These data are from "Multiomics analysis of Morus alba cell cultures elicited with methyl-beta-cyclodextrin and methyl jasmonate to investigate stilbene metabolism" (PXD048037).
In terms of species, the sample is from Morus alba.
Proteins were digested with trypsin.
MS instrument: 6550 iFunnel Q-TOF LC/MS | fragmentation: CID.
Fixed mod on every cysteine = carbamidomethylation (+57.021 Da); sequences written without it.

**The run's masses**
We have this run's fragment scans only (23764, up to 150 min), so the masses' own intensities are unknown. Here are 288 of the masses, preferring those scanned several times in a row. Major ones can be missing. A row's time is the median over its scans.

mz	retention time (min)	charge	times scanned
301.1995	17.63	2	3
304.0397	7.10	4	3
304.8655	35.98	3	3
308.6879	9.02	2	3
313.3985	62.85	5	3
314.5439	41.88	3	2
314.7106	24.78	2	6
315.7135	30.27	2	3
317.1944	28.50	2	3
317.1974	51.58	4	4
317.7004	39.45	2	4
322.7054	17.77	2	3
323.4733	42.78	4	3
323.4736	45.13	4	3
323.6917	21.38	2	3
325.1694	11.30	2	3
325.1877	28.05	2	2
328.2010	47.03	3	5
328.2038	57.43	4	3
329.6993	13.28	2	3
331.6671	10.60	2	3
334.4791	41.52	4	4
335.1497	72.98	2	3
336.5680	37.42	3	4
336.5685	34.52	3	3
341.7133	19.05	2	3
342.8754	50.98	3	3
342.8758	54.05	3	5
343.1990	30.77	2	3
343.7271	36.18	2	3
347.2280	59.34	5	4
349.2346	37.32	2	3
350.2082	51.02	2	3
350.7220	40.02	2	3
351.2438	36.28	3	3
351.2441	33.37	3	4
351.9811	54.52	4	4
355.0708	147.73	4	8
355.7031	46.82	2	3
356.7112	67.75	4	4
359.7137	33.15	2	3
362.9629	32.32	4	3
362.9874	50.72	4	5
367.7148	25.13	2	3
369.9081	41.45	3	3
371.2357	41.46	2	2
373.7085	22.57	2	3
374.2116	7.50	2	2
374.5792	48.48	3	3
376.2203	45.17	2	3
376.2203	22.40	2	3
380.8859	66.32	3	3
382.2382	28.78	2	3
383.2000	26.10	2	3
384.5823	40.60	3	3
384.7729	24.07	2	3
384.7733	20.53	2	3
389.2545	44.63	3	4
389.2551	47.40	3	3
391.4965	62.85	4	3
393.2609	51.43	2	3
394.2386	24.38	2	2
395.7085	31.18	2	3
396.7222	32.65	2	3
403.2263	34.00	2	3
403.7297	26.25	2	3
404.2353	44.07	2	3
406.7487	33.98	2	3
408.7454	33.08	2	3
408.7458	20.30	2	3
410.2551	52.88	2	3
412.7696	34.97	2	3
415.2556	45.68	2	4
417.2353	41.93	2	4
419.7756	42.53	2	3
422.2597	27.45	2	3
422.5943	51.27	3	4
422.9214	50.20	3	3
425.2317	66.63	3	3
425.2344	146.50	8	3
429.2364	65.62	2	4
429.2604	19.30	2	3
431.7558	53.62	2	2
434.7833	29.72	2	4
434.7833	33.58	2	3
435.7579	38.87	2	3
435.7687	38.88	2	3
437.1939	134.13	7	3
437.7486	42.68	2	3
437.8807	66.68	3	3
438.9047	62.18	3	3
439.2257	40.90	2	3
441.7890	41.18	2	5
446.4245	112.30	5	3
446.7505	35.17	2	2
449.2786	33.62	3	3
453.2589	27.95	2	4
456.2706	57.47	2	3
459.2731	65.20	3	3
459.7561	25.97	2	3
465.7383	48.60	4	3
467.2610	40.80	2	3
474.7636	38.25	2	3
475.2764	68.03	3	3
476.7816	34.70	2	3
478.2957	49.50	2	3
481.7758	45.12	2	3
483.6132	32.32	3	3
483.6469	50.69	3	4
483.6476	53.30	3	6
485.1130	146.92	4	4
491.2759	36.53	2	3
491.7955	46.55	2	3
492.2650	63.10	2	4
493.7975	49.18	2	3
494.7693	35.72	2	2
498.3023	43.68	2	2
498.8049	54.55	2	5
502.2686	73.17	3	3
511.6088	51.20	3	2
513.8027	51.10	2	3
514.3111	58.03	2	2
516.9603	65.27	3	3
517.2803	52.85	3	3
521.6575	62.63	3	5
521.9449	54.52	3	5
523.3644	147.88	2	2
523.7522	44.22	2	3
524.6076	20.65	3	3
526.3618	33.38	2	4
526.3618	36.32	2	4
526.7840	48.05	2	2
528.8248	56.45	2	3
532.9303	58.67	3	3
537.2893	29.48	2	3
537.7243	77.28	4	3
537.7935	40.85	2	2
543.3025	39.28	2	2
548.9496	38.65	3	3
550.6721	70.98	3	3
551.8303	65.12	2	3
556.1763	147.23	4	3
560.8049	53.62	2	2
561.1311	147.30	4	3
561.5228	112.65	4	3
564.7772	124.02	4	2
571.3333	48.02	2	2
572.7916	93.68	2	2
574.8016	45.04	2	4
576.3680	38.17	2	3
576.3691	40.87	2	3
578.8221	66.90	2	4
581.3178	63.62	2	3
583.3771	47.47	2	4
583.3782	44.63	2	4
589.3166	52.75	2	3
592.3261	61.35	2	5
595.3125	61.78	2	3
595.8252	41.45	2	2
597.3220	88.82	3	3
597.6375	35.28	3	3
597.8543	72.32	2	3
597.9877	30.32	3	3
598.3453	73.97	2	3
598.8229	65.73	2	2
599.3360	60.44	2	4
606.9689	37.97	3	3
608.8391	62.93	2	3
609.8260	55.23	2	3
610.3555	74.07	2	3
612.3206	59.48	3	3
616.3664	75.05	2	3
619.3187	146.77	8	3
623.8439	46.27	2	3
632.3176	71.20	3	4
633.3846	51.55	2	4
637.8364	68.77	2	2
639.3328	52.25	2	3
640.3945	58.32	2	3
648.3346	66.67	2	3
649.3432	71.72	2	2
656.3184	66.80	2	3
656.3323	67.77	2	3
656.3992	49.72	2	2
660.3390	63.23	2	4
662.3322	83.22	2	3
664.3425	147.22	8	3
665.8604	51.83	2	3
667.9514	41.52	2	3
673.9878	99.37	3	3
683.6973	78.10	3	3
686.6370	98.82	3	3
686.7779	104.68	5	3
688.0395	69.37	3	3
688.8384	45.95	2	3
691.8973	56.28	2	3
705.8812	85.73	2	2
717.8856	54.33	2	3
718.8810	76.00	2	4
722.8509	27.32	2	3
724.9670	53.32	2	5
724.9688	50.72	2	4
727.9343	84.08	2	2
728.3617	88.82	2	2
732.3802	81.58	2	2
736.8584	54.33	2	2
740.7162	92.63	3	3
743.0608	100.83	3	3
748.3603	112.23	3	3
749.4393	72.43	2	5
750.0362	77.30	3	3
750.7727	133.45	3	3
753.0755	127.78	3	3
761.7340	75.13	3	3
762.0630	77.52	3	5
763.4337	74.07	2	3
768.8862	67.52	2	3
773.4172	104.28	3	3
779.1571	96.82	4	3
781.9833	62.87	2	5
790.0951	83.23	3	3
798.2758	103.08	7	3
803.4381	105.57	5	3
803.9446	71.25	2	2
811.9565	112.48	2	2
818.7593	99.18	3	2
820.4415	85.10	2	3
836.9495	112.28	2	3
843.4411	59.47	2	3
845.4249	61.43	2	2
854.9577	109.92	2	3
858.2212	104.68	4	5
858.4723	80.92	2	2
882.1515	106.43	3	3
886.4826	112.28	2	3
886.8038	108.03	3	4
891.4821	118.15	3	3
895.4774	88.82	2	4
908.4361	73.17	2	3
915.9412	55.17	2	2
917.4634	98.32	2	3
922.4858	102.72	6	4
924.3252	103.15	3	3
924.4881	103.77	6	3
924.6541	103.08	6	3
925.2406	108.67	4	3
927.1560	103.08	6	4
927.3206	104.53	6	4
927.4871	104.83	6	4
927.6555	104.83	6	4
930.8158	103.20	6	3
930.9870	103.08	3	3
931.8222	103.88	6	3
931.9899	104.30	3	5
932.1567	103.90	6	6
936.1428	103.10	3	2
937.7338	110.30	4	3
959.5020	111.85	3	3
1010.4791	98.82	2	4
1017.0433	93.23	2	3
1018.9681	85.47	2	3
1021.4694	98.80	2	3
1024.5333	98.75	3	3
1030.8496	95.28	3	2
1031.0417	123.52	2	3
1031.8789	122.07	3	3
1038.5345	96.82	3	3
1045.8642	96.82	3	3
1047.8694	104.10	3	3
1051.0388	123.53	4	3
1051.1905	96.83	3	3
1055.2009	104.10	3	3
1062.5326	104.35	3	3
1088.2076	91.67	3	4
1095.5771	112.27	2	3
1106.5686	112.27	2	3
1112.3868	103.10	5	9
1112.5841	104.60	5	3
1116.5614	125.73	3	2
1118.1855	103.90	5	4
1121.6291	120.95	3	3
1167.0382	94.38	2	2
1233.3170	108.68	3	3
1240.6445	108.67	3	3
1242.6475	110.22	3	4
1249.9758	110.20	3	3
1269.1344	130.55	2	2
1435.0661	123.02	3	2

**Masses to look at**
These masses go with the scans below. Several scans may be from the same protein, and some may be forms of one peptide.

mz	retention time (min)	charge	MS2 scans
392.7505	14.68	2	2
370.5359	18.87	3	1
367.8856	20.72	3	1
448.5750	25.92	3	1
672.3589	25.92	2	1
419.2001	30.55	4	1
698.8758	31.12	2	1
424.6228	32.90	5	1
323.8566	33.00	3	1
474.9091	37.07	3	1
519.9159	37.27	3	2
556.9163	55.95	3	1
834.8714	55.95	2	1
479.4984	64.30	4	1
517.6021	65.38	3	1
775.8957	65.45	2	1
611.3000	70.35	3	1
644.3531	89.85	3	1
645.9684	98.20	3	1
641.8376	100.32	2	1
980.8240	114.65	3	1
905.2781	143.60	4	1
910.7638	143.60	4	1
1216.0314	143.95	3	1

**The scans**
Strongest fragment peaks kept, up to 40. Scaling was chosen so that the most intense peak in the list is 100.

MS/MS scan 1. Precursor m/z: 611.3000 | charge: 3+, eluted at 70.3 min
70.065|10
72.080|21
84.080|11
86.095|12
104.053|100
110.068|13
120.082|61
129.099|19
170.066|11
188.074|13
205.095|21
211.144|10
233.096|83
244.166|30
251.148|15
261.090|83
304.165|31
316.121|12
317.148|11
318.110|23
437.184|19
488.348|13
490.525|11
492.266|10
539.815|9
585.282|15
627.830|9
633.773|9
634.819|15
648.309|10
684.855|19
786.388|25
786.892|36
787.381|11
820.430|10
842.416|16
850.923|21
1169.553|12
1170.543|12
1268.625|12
Candidate sequences:
* MEGFVVGEYYHLYPK | 99%
Ion assignments: 70.065 [imm. P] | 72.080 [imm. V] | 84.080 [imm. K-NH3] | 86.095 [imm. L/I] | 104.053 [imm. M] | 120.082 [imm. F] | 205.095 [int. GF] | 233.096 [a2] | 244.166 [y2] | 251.148 [int. HL] | 261.090 [b2] | 304.165 [int. GFV] | 318.110 [b3] | 585.282 [y9^2] | 634.819 [y10^2] | 786.388 [y13^2] | 786.892 [y13^2 iso1] | 820.430 [y6] | 842.416 [y14-NH3^2] | 850.923 [y14^2] | 1169.553 [y9] | 1268.625 [y10]

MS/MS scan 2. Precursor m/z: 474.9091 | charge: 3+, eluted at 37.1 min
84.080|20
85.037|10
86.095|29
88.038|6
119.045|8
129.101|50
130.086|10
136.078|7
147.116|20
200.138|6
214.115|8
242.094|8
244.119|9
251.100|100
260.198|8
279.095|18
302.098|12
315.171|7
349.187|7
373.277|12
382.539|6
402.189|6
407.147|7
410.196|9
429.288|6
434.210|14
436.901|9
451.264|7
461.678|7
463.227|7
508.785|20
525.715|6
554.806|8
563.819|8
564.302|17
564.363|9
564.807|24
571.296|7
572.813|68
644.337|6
Candidate sequences:
* DYQDDKADVILK | 90%
Ion assignments: 84.080 [imm. K-NH3] | 86.095 [imm. L/I] | 88.038 [a1] | 129.101 [y1-H2O] | 130.086 [y1-NH3] | 136.078 [imm. Y] | 200.138 [int. KA] | 251.100 [a2] | 260.198 [y2] | 279.095 [b2] | 373.277 [y3] | 407.147 [b3] | 451.264 [y8^2] | 508.785 [y9^2] | 525.715 [b9^2] | 563.819 [y10-H2O^2] | 564.302 [y10-NH3^2] | 564.807 [y10-NH3^2 iso1] | 572.813 [y10^2]

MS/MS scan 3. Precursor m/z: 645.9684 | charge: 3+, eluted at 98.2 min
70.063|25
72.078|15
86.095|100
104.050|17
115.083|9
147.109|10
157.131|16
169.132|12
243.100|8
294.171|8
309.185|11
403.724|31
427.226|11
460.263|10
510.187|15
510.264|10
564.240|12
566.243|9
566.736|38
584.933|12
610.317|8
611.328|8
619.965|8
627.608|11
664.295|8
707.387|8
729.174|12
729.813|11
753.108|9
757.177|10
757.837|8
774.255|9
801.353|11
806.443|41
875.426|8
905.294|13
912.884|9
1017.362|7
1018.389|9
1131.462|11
Candidate sequences: no confident match

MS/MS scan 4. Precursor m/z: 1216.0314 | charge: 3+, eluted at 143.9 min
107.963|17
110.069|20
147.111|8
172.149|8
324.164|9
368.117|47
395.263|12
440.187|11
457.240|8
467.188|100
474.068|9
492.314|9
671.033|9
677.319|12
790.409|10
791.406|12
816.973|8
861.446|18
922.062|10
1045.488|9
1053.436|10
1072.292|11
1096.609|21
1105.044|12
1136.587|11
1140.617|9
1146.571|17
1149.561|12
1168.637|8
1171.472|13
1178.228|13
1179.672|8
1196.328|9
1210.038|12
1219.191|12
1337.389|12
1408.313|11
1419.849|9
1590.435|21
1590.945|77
Candidate sequences:
* [Formyl]-DSHVPILAPLPIGFAVFLVHLATIPITGTGINPAR | 25%
* DS[Formyl]HVPILAPLPIGFAVFLVHLATIPITGTGINPAR | 10%
Ion assignments (first sequence): 110.069 [imm. H] | 324.164 [int. SHV] | 368.117 [b3] | 395.263 [int. PILA] | 467.188 [b4] | 492.314 [int. PILAP] | 677.319 [b6] | 790.409 [b7] | 861.446 [b8] | 1096.609 [y11] | 1168.637 [b11] | 1219.191 [b23^2] | 1590.435 [y31^2]

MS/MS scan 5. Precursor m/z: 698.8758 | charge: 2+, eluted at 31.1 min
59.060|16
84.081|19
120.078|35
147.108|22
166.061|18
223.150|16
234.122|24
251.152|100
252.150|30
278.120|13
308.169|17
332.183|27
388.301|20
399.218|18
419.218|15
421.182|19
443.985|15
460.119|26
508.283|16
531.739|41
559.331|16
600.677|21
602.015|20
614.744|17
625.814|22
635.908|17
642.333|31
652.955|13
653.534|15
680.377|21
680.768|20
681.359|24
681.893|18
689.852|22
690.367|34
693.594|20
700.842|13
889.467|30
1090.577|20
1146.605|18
Candidate sequences:
* LHGTVELVESGQK | 99%
Ion assignments: 84.081 [imm. K-NH3] | 251.152 [b2] | 308.169 [b3] | 419.218 [y4] | 508.283 [b5] | 625.814 [b12^2] | 642.333 [y12^2] | 690.367 [parent-NH3^2] | 889.467 [y8] | 1146.605 [y11]

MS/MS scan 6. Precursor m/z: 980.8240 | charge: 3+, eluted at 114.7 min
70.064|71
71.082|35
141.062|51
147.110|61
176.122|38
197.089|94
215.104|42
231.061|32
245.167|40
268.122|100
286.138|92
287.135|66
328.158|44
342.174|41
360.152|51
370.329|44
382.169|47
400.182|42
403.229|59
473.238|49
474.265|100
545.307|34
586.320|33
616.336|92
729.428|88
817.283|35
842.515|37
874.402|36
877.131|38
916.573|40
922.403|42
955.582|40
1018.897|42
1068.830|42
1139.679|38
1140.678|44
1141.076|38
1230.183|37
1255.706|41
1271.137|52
Candidate sequences:
* [Acetyl]-ATANPFDLLLDDDNEDPSLLIAAAQQK | 90%
Ion assignments: 70.064 [imm. P] | 147.110 [y1] | 197.089 [b2-H2O] | 215.104 [b2] | 231.061 [int. DD] | 286.138 [b3] | 287.135 [int. TAN] | 328.158 [int. AQQ] | 342.174 [int. AAAQ] | 360.152 [int. PFD] | 382.169 [b4-H2O] | 400.182 [b4] | 403.229 [y3] | 473.238 [int. PFDL] | 474.265 [y4] | 545.307 [y5] | 586.320 [int. PFDLL] | 616.336 [y6] | 729.428 [y7] | 842.515 [y8] | 955.582 [y9] | 1139.679 [y11] | 1140.678 [y11 iso1] | 1271.137 [y23^2]

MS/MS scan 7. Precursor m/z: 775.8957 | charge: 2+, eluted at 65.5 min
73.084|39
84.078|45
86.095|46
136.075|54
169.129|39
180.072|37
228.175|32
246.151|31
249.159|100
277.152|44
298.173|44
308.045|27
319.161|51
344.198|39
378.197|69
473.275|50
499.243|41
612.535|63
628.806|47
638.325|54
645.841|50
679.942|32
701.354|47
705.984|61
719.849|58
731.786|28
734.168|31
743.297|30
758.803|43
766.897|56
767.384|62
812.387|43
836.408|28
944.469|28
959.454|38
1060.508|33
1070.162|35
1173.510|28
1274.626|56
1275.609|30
Candidate sequences:
* LYTLTFDLGHAGDK | 90%
Ion assignments: 86.095 [imm. L/I] | 136.075 [imm. Y] | 249.159 [a2] | 277.152 [b2] | 319.161 [y3] | 378.197 [b3] | 473.275 [b4-H2O] | 628.806 [y12-H2O^2] | 766.897 [parent-H2O^2] | 767.384 [parent-NH3^2] | 812.387 [y8] | 836.408 [b7-H2O] | 959.454 [y9] | 1060.508 [y10] | 1274.626 [y12]

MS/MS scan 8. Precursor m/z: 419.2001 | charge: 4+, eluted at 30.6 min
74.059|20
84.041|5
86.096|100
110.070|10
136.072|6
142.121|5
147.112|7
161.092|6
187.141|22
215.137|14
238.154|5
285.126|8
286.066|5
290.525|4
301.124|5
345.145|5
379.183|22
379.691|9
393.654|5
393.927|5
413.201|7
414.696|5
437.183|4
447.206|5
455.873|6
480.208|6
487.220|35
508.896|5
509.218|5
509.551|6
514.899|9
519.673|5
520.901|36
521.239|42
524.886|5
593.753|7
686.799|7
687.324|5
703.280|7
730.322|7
Candidate sequences:
* ITSCRPSDFHYYK | 98%
Ion assignments: 74.059 [y1^2] | 86.096 [imm. L/I] | 110.070 [imm. H] | 136.072 [imm. Y] | 147.112 [y1] | 187.141 [a2] | 215.137 [b2] | 301.124 [int. HY] | 379.183 [y5^2] | 414.696 [parent-H2O^4] | 480.208 [y7^2] | 487.220 [y11^3] | 520.901 [y12^3] | 521.239 [y12^3 iso1] | 686.799 [y10^2] | 730.322 [y11^2]

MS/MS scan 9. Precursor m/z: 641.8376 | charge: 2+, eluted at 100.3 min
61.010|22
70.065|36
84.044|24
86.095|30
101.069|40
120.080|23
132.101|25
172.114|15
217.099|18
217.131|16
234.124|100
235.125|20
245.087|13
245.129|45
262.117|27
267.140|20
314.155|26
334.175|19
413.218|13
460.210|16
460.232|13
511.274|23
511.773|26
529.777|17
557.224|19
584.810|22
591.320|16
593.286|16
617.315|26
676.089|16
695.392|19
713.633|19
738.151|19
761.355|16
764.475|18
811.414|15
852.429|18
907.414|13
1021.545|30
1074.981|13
Candidate sequences:
* MLSVFNSPFQL | 45%
Ion assignments: 70.065 [imm. P] | 84.044 [imm. Q-NH3] | 86.095 [imm. L/I] | 101.069 [imm. Q] | 120.080 [imm. F] | 132.101 [y1] | 245.129 [b2] | 314.155 [b3-H2O] | 334.175 [int. SVF] | 413.218 [b4-H2O] | 591.320 [y5] | 761.355 [b7-H2O] | 852.429 [y7]

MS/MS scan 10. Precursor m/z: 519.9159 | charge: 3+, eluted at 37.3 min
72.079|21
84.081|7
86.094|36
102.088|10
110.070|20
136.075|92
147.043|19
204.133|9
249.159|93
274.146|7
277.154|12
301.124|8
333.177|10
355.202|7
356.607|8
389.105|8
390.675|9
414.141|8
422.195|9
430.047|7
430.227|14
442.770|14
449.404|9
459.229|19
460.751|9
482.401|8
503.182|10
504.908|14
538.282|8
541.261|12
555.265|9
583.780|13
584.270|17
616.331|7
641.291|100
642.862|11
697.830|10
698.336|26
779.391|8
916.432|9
Candidate sequences:
* YIDSYHYSVPEGK | 99%
Ion assignments: 72.079 [imm. V] | 84.081 [imm. K-NH3] | 86.094 [imm. L/I] | 110.070 [imm. H] | 136.075 [imm. Y] | 204.133 [y2] | 249.159 [a2] | 277.154 [b2] | 333.177 [y3] | 430.227 [y4] | 583.780 [y10^2] | 616.331 [y6] | 641.291 [y11^2] | 697.830 [y12^2] | 779.391 [y7]

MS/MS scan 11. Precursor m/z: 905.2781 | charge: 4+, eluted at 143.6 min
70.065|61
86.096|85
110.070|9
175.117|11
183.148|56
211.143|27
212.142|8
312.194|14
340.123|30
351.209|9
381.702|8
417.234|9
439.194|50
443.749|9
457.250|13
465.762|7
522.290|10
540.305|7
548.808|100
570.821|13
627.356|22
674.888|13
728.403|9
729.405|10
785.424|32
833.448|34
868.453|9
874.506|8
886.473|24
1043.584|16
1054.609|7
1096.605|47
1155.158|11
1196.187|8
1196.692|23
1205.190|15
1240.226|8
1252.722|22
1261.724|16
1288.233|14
Candidate sequences:
* DSHVPILAPLPIGFAVFLVHLATIPITGTGINPAR | 90%
Ion assignments: 70.065 [imm. P] | 86.096 [imm. L/I] | 110.070 [imm. H] | 175.117 [y1] | 183.148 [int. PI-CO] | 211.143 [int. PI] | 340.123 [b3] | 417.234 [b8^2] | 439.194 [b4] | 457.250 [y4] | 522.290 [b10^2] | 548.808 [y11^2] | 570.821 [b11^2] | 627.356 [y6] | 728.403 [y7] | 729.405 [b14^2] | 785.424 [y8] | 833.448 [b8] | 868.453 [y9-H2O] | 886.473 [y9] | 1043.584 [b10] | 1054.609 [b31^3] | 1096.605 [y11] | 1196.187 [b23-H2O^2] | 1205.190 [b23^2] | 1252.722 [b24-H2O^2] | 1261.724 [b24^2] | 1288.233 [y25^2]

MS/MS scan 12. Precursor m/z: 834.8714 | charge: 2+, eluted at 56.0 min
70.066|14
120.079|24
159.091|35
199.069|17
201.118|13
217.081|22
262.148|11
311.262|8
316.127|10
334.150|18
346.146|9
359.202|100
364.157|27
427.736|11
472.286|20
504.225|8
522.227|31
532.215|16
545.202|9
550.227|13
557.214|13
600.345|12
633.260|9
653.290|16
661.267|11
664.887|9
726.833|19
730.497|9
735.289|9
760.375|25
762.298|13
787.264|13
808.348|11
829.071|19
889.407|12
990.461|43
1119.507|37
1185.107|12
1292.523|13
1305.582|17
Candidate sequences:
* ESFWETECQLPSR | 99%
Ion assignments: 70.066 [imm. P] | 120.079 [imm. F] | 159.091 [imm. W] | 199.069 [b2-H2O] | 217.081 [b2] | 262.148 [y2] | 316.127 [int. WE] | 359.202 [y3] | 472.286 [y4] | 532.215 [b4-H2O] | 550.227 [b4] | 600.345 [y5] | 653.290 [y10^2] | 661.267 [b5-H2O] | 726.833 [y11^2] | 760.375 [y6] | 762.298 [b6-H2O] | 889.407 [y7] | 990.461 [y8] | 1119.507 [y9] | 1292.523 [b10-H2O] | 1305.582 [y10]

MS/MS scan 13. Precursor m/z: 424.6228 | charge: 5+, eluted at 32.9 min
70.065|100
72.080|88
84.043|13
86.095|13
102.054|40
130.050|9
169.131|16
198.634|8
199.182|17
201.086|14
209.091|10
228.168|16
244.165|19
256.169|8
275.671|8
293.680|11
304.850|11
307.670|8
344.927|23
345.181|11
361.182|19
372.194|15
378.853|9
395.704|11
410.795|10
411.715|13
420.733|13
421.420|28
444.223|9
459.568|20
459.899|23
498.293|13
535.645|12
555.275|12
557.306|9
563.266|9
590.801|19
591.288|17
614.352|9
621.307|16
Candidate sequences: unknown

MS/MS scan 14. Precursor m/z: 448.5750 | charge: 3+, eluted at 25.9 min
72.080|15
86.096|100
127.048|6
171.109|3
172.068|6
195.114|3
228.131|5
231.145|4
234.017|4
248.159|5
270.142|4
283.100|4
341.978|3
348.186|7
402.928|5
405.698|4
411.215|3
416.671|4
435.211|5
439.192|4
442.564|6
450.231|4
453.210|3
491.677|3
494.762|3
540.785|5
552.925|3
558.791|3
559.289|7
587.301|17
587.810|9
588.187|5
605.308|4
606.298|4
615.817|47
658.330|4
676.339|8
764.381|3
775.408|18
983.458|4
Candidate sequences:
* LGGGANVVAHGYTK | 99%
Ion assignments: 72.080 [imm. V] | 86.096 [imm. L/I] | 228.131 [b3] | 248.159 [y2] | 442.564 [parent-H2O^3] | 450.231 [y4-H2O] | 453.210 [b6-NH3] | 494.762 [y9^2] | 558.791 [y11^2] | 587.301 [y12^2] | 605.308 [y5] | 615.817 [y13^2] | 658.330 [y6-H2O] | 676.339 [y6] | 775.408 [y7]

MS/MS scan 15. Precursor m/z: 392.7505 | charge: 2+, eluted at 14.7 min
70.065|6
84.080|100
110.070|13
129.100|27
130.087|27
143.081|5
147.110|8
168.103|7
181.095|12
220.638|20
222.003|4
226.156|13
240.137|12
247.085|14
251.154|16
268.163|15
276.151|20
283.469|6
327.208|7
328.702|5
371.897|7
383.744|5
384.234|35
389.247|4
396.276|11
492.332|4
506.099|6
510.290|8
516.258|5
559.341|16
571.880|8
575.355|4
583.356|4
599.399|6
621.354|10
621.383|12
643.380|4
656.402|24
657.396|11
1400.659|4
Candidate sequences:
* KPGLLEK | 98%
Ion assignments: 70.065 [imm. P] | 84.080 [imm. K-NH3] | 130.087 [y1-NH3] | 147.110 [y1] | 226.156 [b2] | 268.163 [int. PGL] | 276.151 [y2] | 328.702 [y6^2] | 383.744 [parent-H2O^2] | 384.234 [parent-NH3^2] | 389.247 [y3] | 510.290 [int. PGLLE] | 559.341 [y5] | 621.354 [b6-NH3] | 656.402 [y6]

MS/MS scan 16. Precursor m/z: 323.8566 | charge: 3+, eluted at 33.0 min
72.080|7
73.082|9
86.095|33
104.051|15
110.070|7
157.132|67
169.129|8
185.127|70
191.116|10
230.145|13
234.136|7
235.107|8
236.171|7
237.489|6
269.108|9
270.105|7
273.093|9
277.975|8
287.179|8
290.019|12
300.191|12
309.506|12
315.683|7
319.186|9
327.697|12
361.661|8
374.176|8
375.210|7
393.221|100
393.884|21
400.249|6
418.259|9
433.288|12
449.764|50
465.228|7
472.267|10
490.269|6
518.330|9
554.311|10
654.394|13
Candidate sequences:
* ALMHVIGTK | 80%
Ion assignments: 72.080 [imm. V] | 86.095 [imm. L/I] | 104.051 [imm. M] | 110.070 [imm. H] | 157.132 [a2] | 185.127 [b2] | 269.108 [int. MH] | 319.186 [y6-NH3^2] | 327.697 [y6^2] | 393.221 [y7^2] | 400.249 [y4-H2O] | 418.259 [y4] | 449.764 [y8^2] | 654.394 [y6]

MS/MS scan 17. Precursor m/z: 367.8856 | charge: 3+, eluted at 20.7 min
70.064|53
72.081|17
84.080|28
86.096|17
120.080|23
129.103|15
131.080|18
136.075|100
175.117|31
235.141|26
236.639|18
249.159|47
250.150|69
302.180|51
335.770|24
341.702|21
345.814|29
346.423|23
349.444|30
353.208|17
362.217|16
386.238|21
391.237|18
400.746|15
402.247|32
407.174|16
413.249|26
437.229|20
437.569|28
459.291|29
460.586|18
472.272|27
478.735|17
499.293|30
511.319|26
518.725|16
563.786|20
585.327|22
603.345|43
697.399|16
Candidate sequences:
* YLKPTPVQR | 98%
Ion assignments: 70.064 [imm. P] | 72.081 [imm. V] | 84.080 [imm. K-NH3] | 86.096 [imm. L/I] | 136.075 [imm. Y] | 175.117 [y1] | 249.159 [a2] | 250.150 [y4^2] | 302.180 [b5^2] | 341.702 [b6-H2O^2] | 362.217 [parent-NH3^3] | 391.237 [b7-H2O^2] | 402.247 [y3] | 413.249 [y7^2] | 499.293 [y4] | 585.327 [b5-H2O] | 603.345 [b5] | 697.399 [y6]

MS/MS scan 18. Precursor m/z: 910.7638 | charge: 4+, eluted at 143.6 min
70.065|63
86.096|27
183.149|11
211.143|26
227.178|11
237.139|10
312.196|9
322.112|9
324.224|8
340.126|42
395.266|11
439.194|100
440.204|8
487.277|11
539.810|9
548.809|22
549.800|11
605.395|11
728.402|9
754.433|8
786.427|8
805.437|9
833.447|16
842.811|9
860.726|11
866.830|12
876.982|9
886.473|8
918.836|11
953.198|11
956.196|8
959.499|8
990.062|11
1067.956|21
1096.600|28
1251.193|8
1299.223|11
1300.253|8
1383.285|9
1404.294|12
Candidate sequences: no reliable match

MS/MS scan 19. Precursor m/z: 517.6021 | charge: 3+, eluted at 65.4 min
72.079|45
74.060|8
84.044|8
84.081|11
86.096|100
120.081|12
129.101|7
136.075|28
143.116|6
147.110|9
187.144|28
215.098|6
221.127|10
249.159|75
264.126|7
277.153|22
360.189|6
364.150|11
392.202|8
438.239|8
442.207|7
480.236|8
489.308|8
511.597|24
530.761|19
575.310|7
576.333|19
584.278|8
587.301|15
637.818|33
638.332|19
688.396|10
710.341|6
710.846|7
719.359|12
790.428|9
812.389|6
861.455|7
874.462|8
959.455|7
Same neutral mass as scan 7, at another charge and at about the same time. The peaks in common include that scan's b2, y8 and y9.
Candidate sequences:
* LYTLTFDLGHAGDK | 99%
Ion assignments: 74.060 [y1^2] | 84.081 [imm. K-NH3] | 86.096 [imm. L/I] | 120.081 [imm. F] | 129.101 [y1-H2O] | 136.075 [imm. Y] | 147.110 [y1] | 249.159 [a2] | 277.153 [b2] | 360.189 [b3-H2O] | 364.150 [int. TFD] | 480.236 [y9^2] | 511.597 [parent-H2O^3] | 530.761 [y10^2] | 584.278 [y6] | 587.301 [y11^2] | 637.818 [y12^2] | 710.341 [y13-H2O^2] | 710.846 [y13-NH3^2] | 719.359 [y13^2] | 812.389 [y8] | 959.455 [y9]

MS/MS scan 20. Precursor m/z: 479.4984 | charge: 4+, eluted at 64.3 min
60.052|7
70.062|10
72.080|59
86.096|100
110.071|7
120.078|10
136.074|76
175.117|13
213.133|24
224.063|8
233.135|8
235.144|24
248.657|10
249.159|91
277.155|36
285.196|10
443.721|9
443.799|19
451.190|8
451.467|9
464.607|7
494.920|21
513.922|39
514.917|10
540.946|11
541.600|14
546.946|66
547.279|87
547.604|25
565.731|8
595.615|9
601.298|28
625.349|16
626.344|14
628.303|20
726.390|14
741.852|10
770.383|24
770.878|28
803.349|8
Candidate sequences:
* LYVGNLHFNMTEAHLR | 99%
Ion assignments: 72.080 [imm. V] | 86.096 [imm. L/I] | 110.071 [imm. H] | 136.074 [imm. Y] | 175.117 [y1] | 213.133 [y3^2] | 248.657 [y4^2] | 249.159 [a2] | 277.155 [b2] | 494.920 [y12^3] | 513.922 [y13^3] | 546.946 [y14^3] | 547.279 [b5] | 601.298 [y15^3] | 625.349 [y5] | 628.303 [y10^2] | 726.390 [y6] | 770.383 [y13^2] | 770.878 [y13^2 iso1]

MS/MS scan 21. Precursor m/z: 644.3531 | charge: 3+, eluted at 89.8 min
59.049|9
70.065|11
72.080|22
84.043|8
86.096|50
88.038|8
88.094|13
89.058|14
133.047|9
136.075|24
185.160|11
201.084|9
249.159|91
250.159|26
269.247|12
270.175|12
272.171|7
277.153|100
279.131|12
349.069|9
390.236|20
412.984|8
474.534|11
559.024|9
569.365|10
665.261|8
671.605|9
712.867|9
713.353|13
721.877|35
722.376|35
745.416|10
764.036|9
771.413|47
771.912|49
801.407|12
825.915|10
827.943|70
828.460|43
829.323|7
Candidate sequences:
* LYLVGLCPHELFQLTK | 60%
Ion assignments: 70.065 [imm. P] | 72.080 [imm. V] | 84.043 [imm. E-H2O] | 86.096 [imm. L/I] | 136.075 [imm. Y] | 249.159 [a2] | 277.153 [b2] | 390.236 [b3] | 712.867 [b12-H2O^2] | 713.353 [y12-NH3^2] | 721.877 [b12^2] | 722.376 [b12^2 iso1] | 771.413 [y13^2] | 771.912 [y13^2 iso1] | 827.943 [y14^2]

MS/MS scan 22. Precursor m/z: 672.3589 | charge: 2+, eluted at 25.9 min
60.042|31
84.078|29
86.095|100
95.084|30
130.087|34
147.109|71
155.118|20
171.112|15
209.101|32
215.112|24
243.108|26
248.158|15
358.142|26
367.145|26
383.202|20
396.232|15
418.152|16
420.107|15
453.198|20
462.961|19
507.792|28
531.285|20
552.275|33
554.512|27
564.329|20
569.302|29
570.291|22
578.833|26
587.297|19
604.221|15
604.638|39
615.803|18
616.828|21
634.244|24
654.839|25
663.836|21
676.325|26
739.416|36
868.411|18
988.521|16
Candidate sequences:
* LGGGANVVAHGYTK | 90%
Ion assignments: 86.095 [imm. L/I] | 130.087 [y1-NH3] | 171.112 [b2] | 243.108 [int. GAN] | 248.158 [y2] | 552.275 [b7-NH3] | 569.302 [b7] | 587.297 [y12^2] | 663.836 [parent-NH3^2] | 739.416 [b9] | 988.521 [y9]

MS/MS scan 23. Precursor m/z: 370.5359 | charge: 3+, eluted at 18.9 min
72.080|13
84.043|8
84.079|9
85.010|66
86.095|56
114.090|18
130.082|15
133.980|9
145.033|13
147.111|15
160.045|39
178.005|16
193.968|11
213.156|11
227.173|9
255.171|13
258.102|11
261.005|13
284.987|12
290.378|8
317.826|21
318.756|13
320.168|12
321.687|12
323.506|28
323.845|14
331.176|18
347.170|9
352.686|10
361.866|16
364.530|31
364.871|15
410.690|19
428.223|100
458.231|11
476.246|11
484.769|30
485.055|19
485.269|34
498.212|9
Candidate sequences:
* [Formyl]-ILGHKEEQK | 50%
Ion assignments: 86.095 [imm. L/I] | 114.090 [a1] | 147.111 [y1] | 227.173 [a2] | 255.171 [b2] | 331.176 [y5^2] | 364.530 [parent-H2O^3] | 428.223 [y7^2] | 476.246 [y8-NH3^2] | 484.769 [y8^2] | 485.269 [y8^2 iso1]

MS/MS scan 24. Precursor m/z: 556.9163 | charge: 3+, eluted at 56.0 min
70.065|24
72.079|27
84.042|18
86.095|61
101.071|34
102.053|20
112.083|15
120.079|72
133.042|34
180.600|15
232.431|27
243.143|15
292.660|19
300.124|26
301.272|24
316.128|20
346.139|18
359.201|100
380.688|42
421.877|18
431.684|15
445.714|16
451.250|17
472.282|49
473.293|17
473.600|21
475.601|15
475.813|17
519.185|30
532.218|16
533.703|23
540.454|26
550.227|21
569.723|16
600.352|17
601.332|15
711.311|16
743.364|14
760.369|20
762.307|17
The same neutral mass as scan 12, at another charge and at about the same time. Shared peaks include scan 12's b4, y3, y4, y5 and y6.
Candidate sequences:
* ESFWETECQLPSR | 90%
Ion assignments: 70.065 [imm. P] | 86.095 [imm. L/I] | 101.071 [imm. Q] | 102.053 [a1] | 120.079 [imm. F] | 133.042 [imm. C(cam)] | 316.128 [int. WE] | 346.139 [b3-H2O] | 359.201 [y3] | 380.688 [y6^2] | 472.282 [y4] | 519.185 [int. TECQ] | 532.218 [b4-H2O] | 550.227 [b4] | 600.352 [y5] | 760.369 [y6] | 762.307 [b6-H2O]

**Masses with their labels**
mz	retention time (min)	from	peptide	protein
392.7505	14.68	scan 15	KPGLLEK	Dehydrin ERD10 (W9RF95)
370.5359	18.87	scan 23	[Formyl]-ILGHKEEQK (uncertain)	Dehydrin ERD10 (W9RF95), if the peptide is right
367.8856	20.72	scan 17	YLKPTPVQR	RNA helicase (W9REH8)
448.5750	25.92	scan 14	LGGGANVVAHGYTK	Putative aquaporin PIP1-4 (W9QHC5)
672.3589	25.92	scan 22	LGGGANVVAHGYTK	Putative aquaporin PIP1-4 (W9QHC5)
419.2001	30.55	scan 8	ITSCRPSDFHYYK	Epidermis-specific secreted glycoprotein EP1 (W9S9U6)
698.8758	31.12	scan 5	LHGTVELVESGQK	DUF642 domain-containing protein (W9S6P4)
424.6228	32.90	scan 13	not assigned	-
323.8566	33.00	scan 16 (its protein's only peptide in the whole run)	ALMHVIGTK (uncertain)	Core domain-containing protein (W9QGG6), if the peptide is right (rests on one peptide)
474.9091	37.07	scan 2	DYQDDKADVILK	Eukaryotic translation initiation factor 4C (W9RA44)
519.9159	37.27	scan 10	YIDSYHYSVPEGK	DUF642 domain-containing protein (W9S6P4)
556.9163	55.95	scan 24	ESFWETECQLPSR	Epidermis-specific secreted glycoprotein EP1 (W9S9U6)
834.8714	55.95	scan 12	ESFWETECQLPSR	Epidermis-specific secreted glycoprotein EP1 (W9S9U6)
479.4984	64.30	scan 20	LYVGNLHFNMTEAHLR	RNA-binding protein 39 (W9QGD1)
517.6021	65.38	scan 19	LYTLTFDLGHAGDK	DUF642 domain-containing protein (W9S6P4)
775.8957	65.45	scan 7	LYTLTFDLGHAGDK	DUF642 domain-containing protein (W9S6P4)
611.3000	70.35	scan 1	MEGFVVGEYYHLYPK	NADP-dependent alkenal double bond reductase P2 (W9S476)
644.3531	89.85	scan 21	LYLVGLCPHELFQLTK (uncertain)	RNA-binding protein Luc7-like 2 (W9RF29), if the peptide is right
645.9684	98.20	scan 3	not assigned	-
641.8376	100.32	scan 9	MLSVFNSPFQL (only a guess)	Epidermis-specific secreted glycoprotein EP1 (W9S9U6), if the peptide is right
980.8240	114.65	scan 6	[Acetyl]-ATANPFDLLLDDDNEDPSLLIAAAQQK	Hyaluronan/mRNA-binding protein domain-containing protein (W9RPW5)
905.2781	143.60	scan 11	DSHVPILAPLPIGFAVFLVHLATIPITGTGINPAR	Putative aquaporin PIP1-4 (W9QHC5)
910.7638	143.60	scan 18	not assigned	-
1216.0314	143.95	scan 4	[Formyl]-DSHVPILAPLPIGFAVFLVHLATIPITGTGINPAR (only a guess)	Putative aquaporin PIP1-4 (W9QHC5), if the peptide is right

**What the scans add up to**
- Scans 5, 7, 10 and 19: 3 peptides of DUF642 domain-containing protein (L484_021680, W9S6P4, Morus notabilis). These scans cover residues 45-57, 227-239 and 263-276 of its 443 residues.
- Scans 8, 12 and 24: 2 peptides of Epidermis-specific secreted glycoprotein EP1 (L484_018658, W9S9U6, Morus notabilis). These scans cover residues 305-317 and 350-362 of its 431 residues. Scan 9 may belong here too.
- Scans 11, 14 and 22: 2 peptides of Putative aquaporin PIP1-4 (L484_024265, W9QHC5, Morus notabilis). These scans cover residues 162-175 and 205-239 of its 287 residues. Scan 4 may belong here too.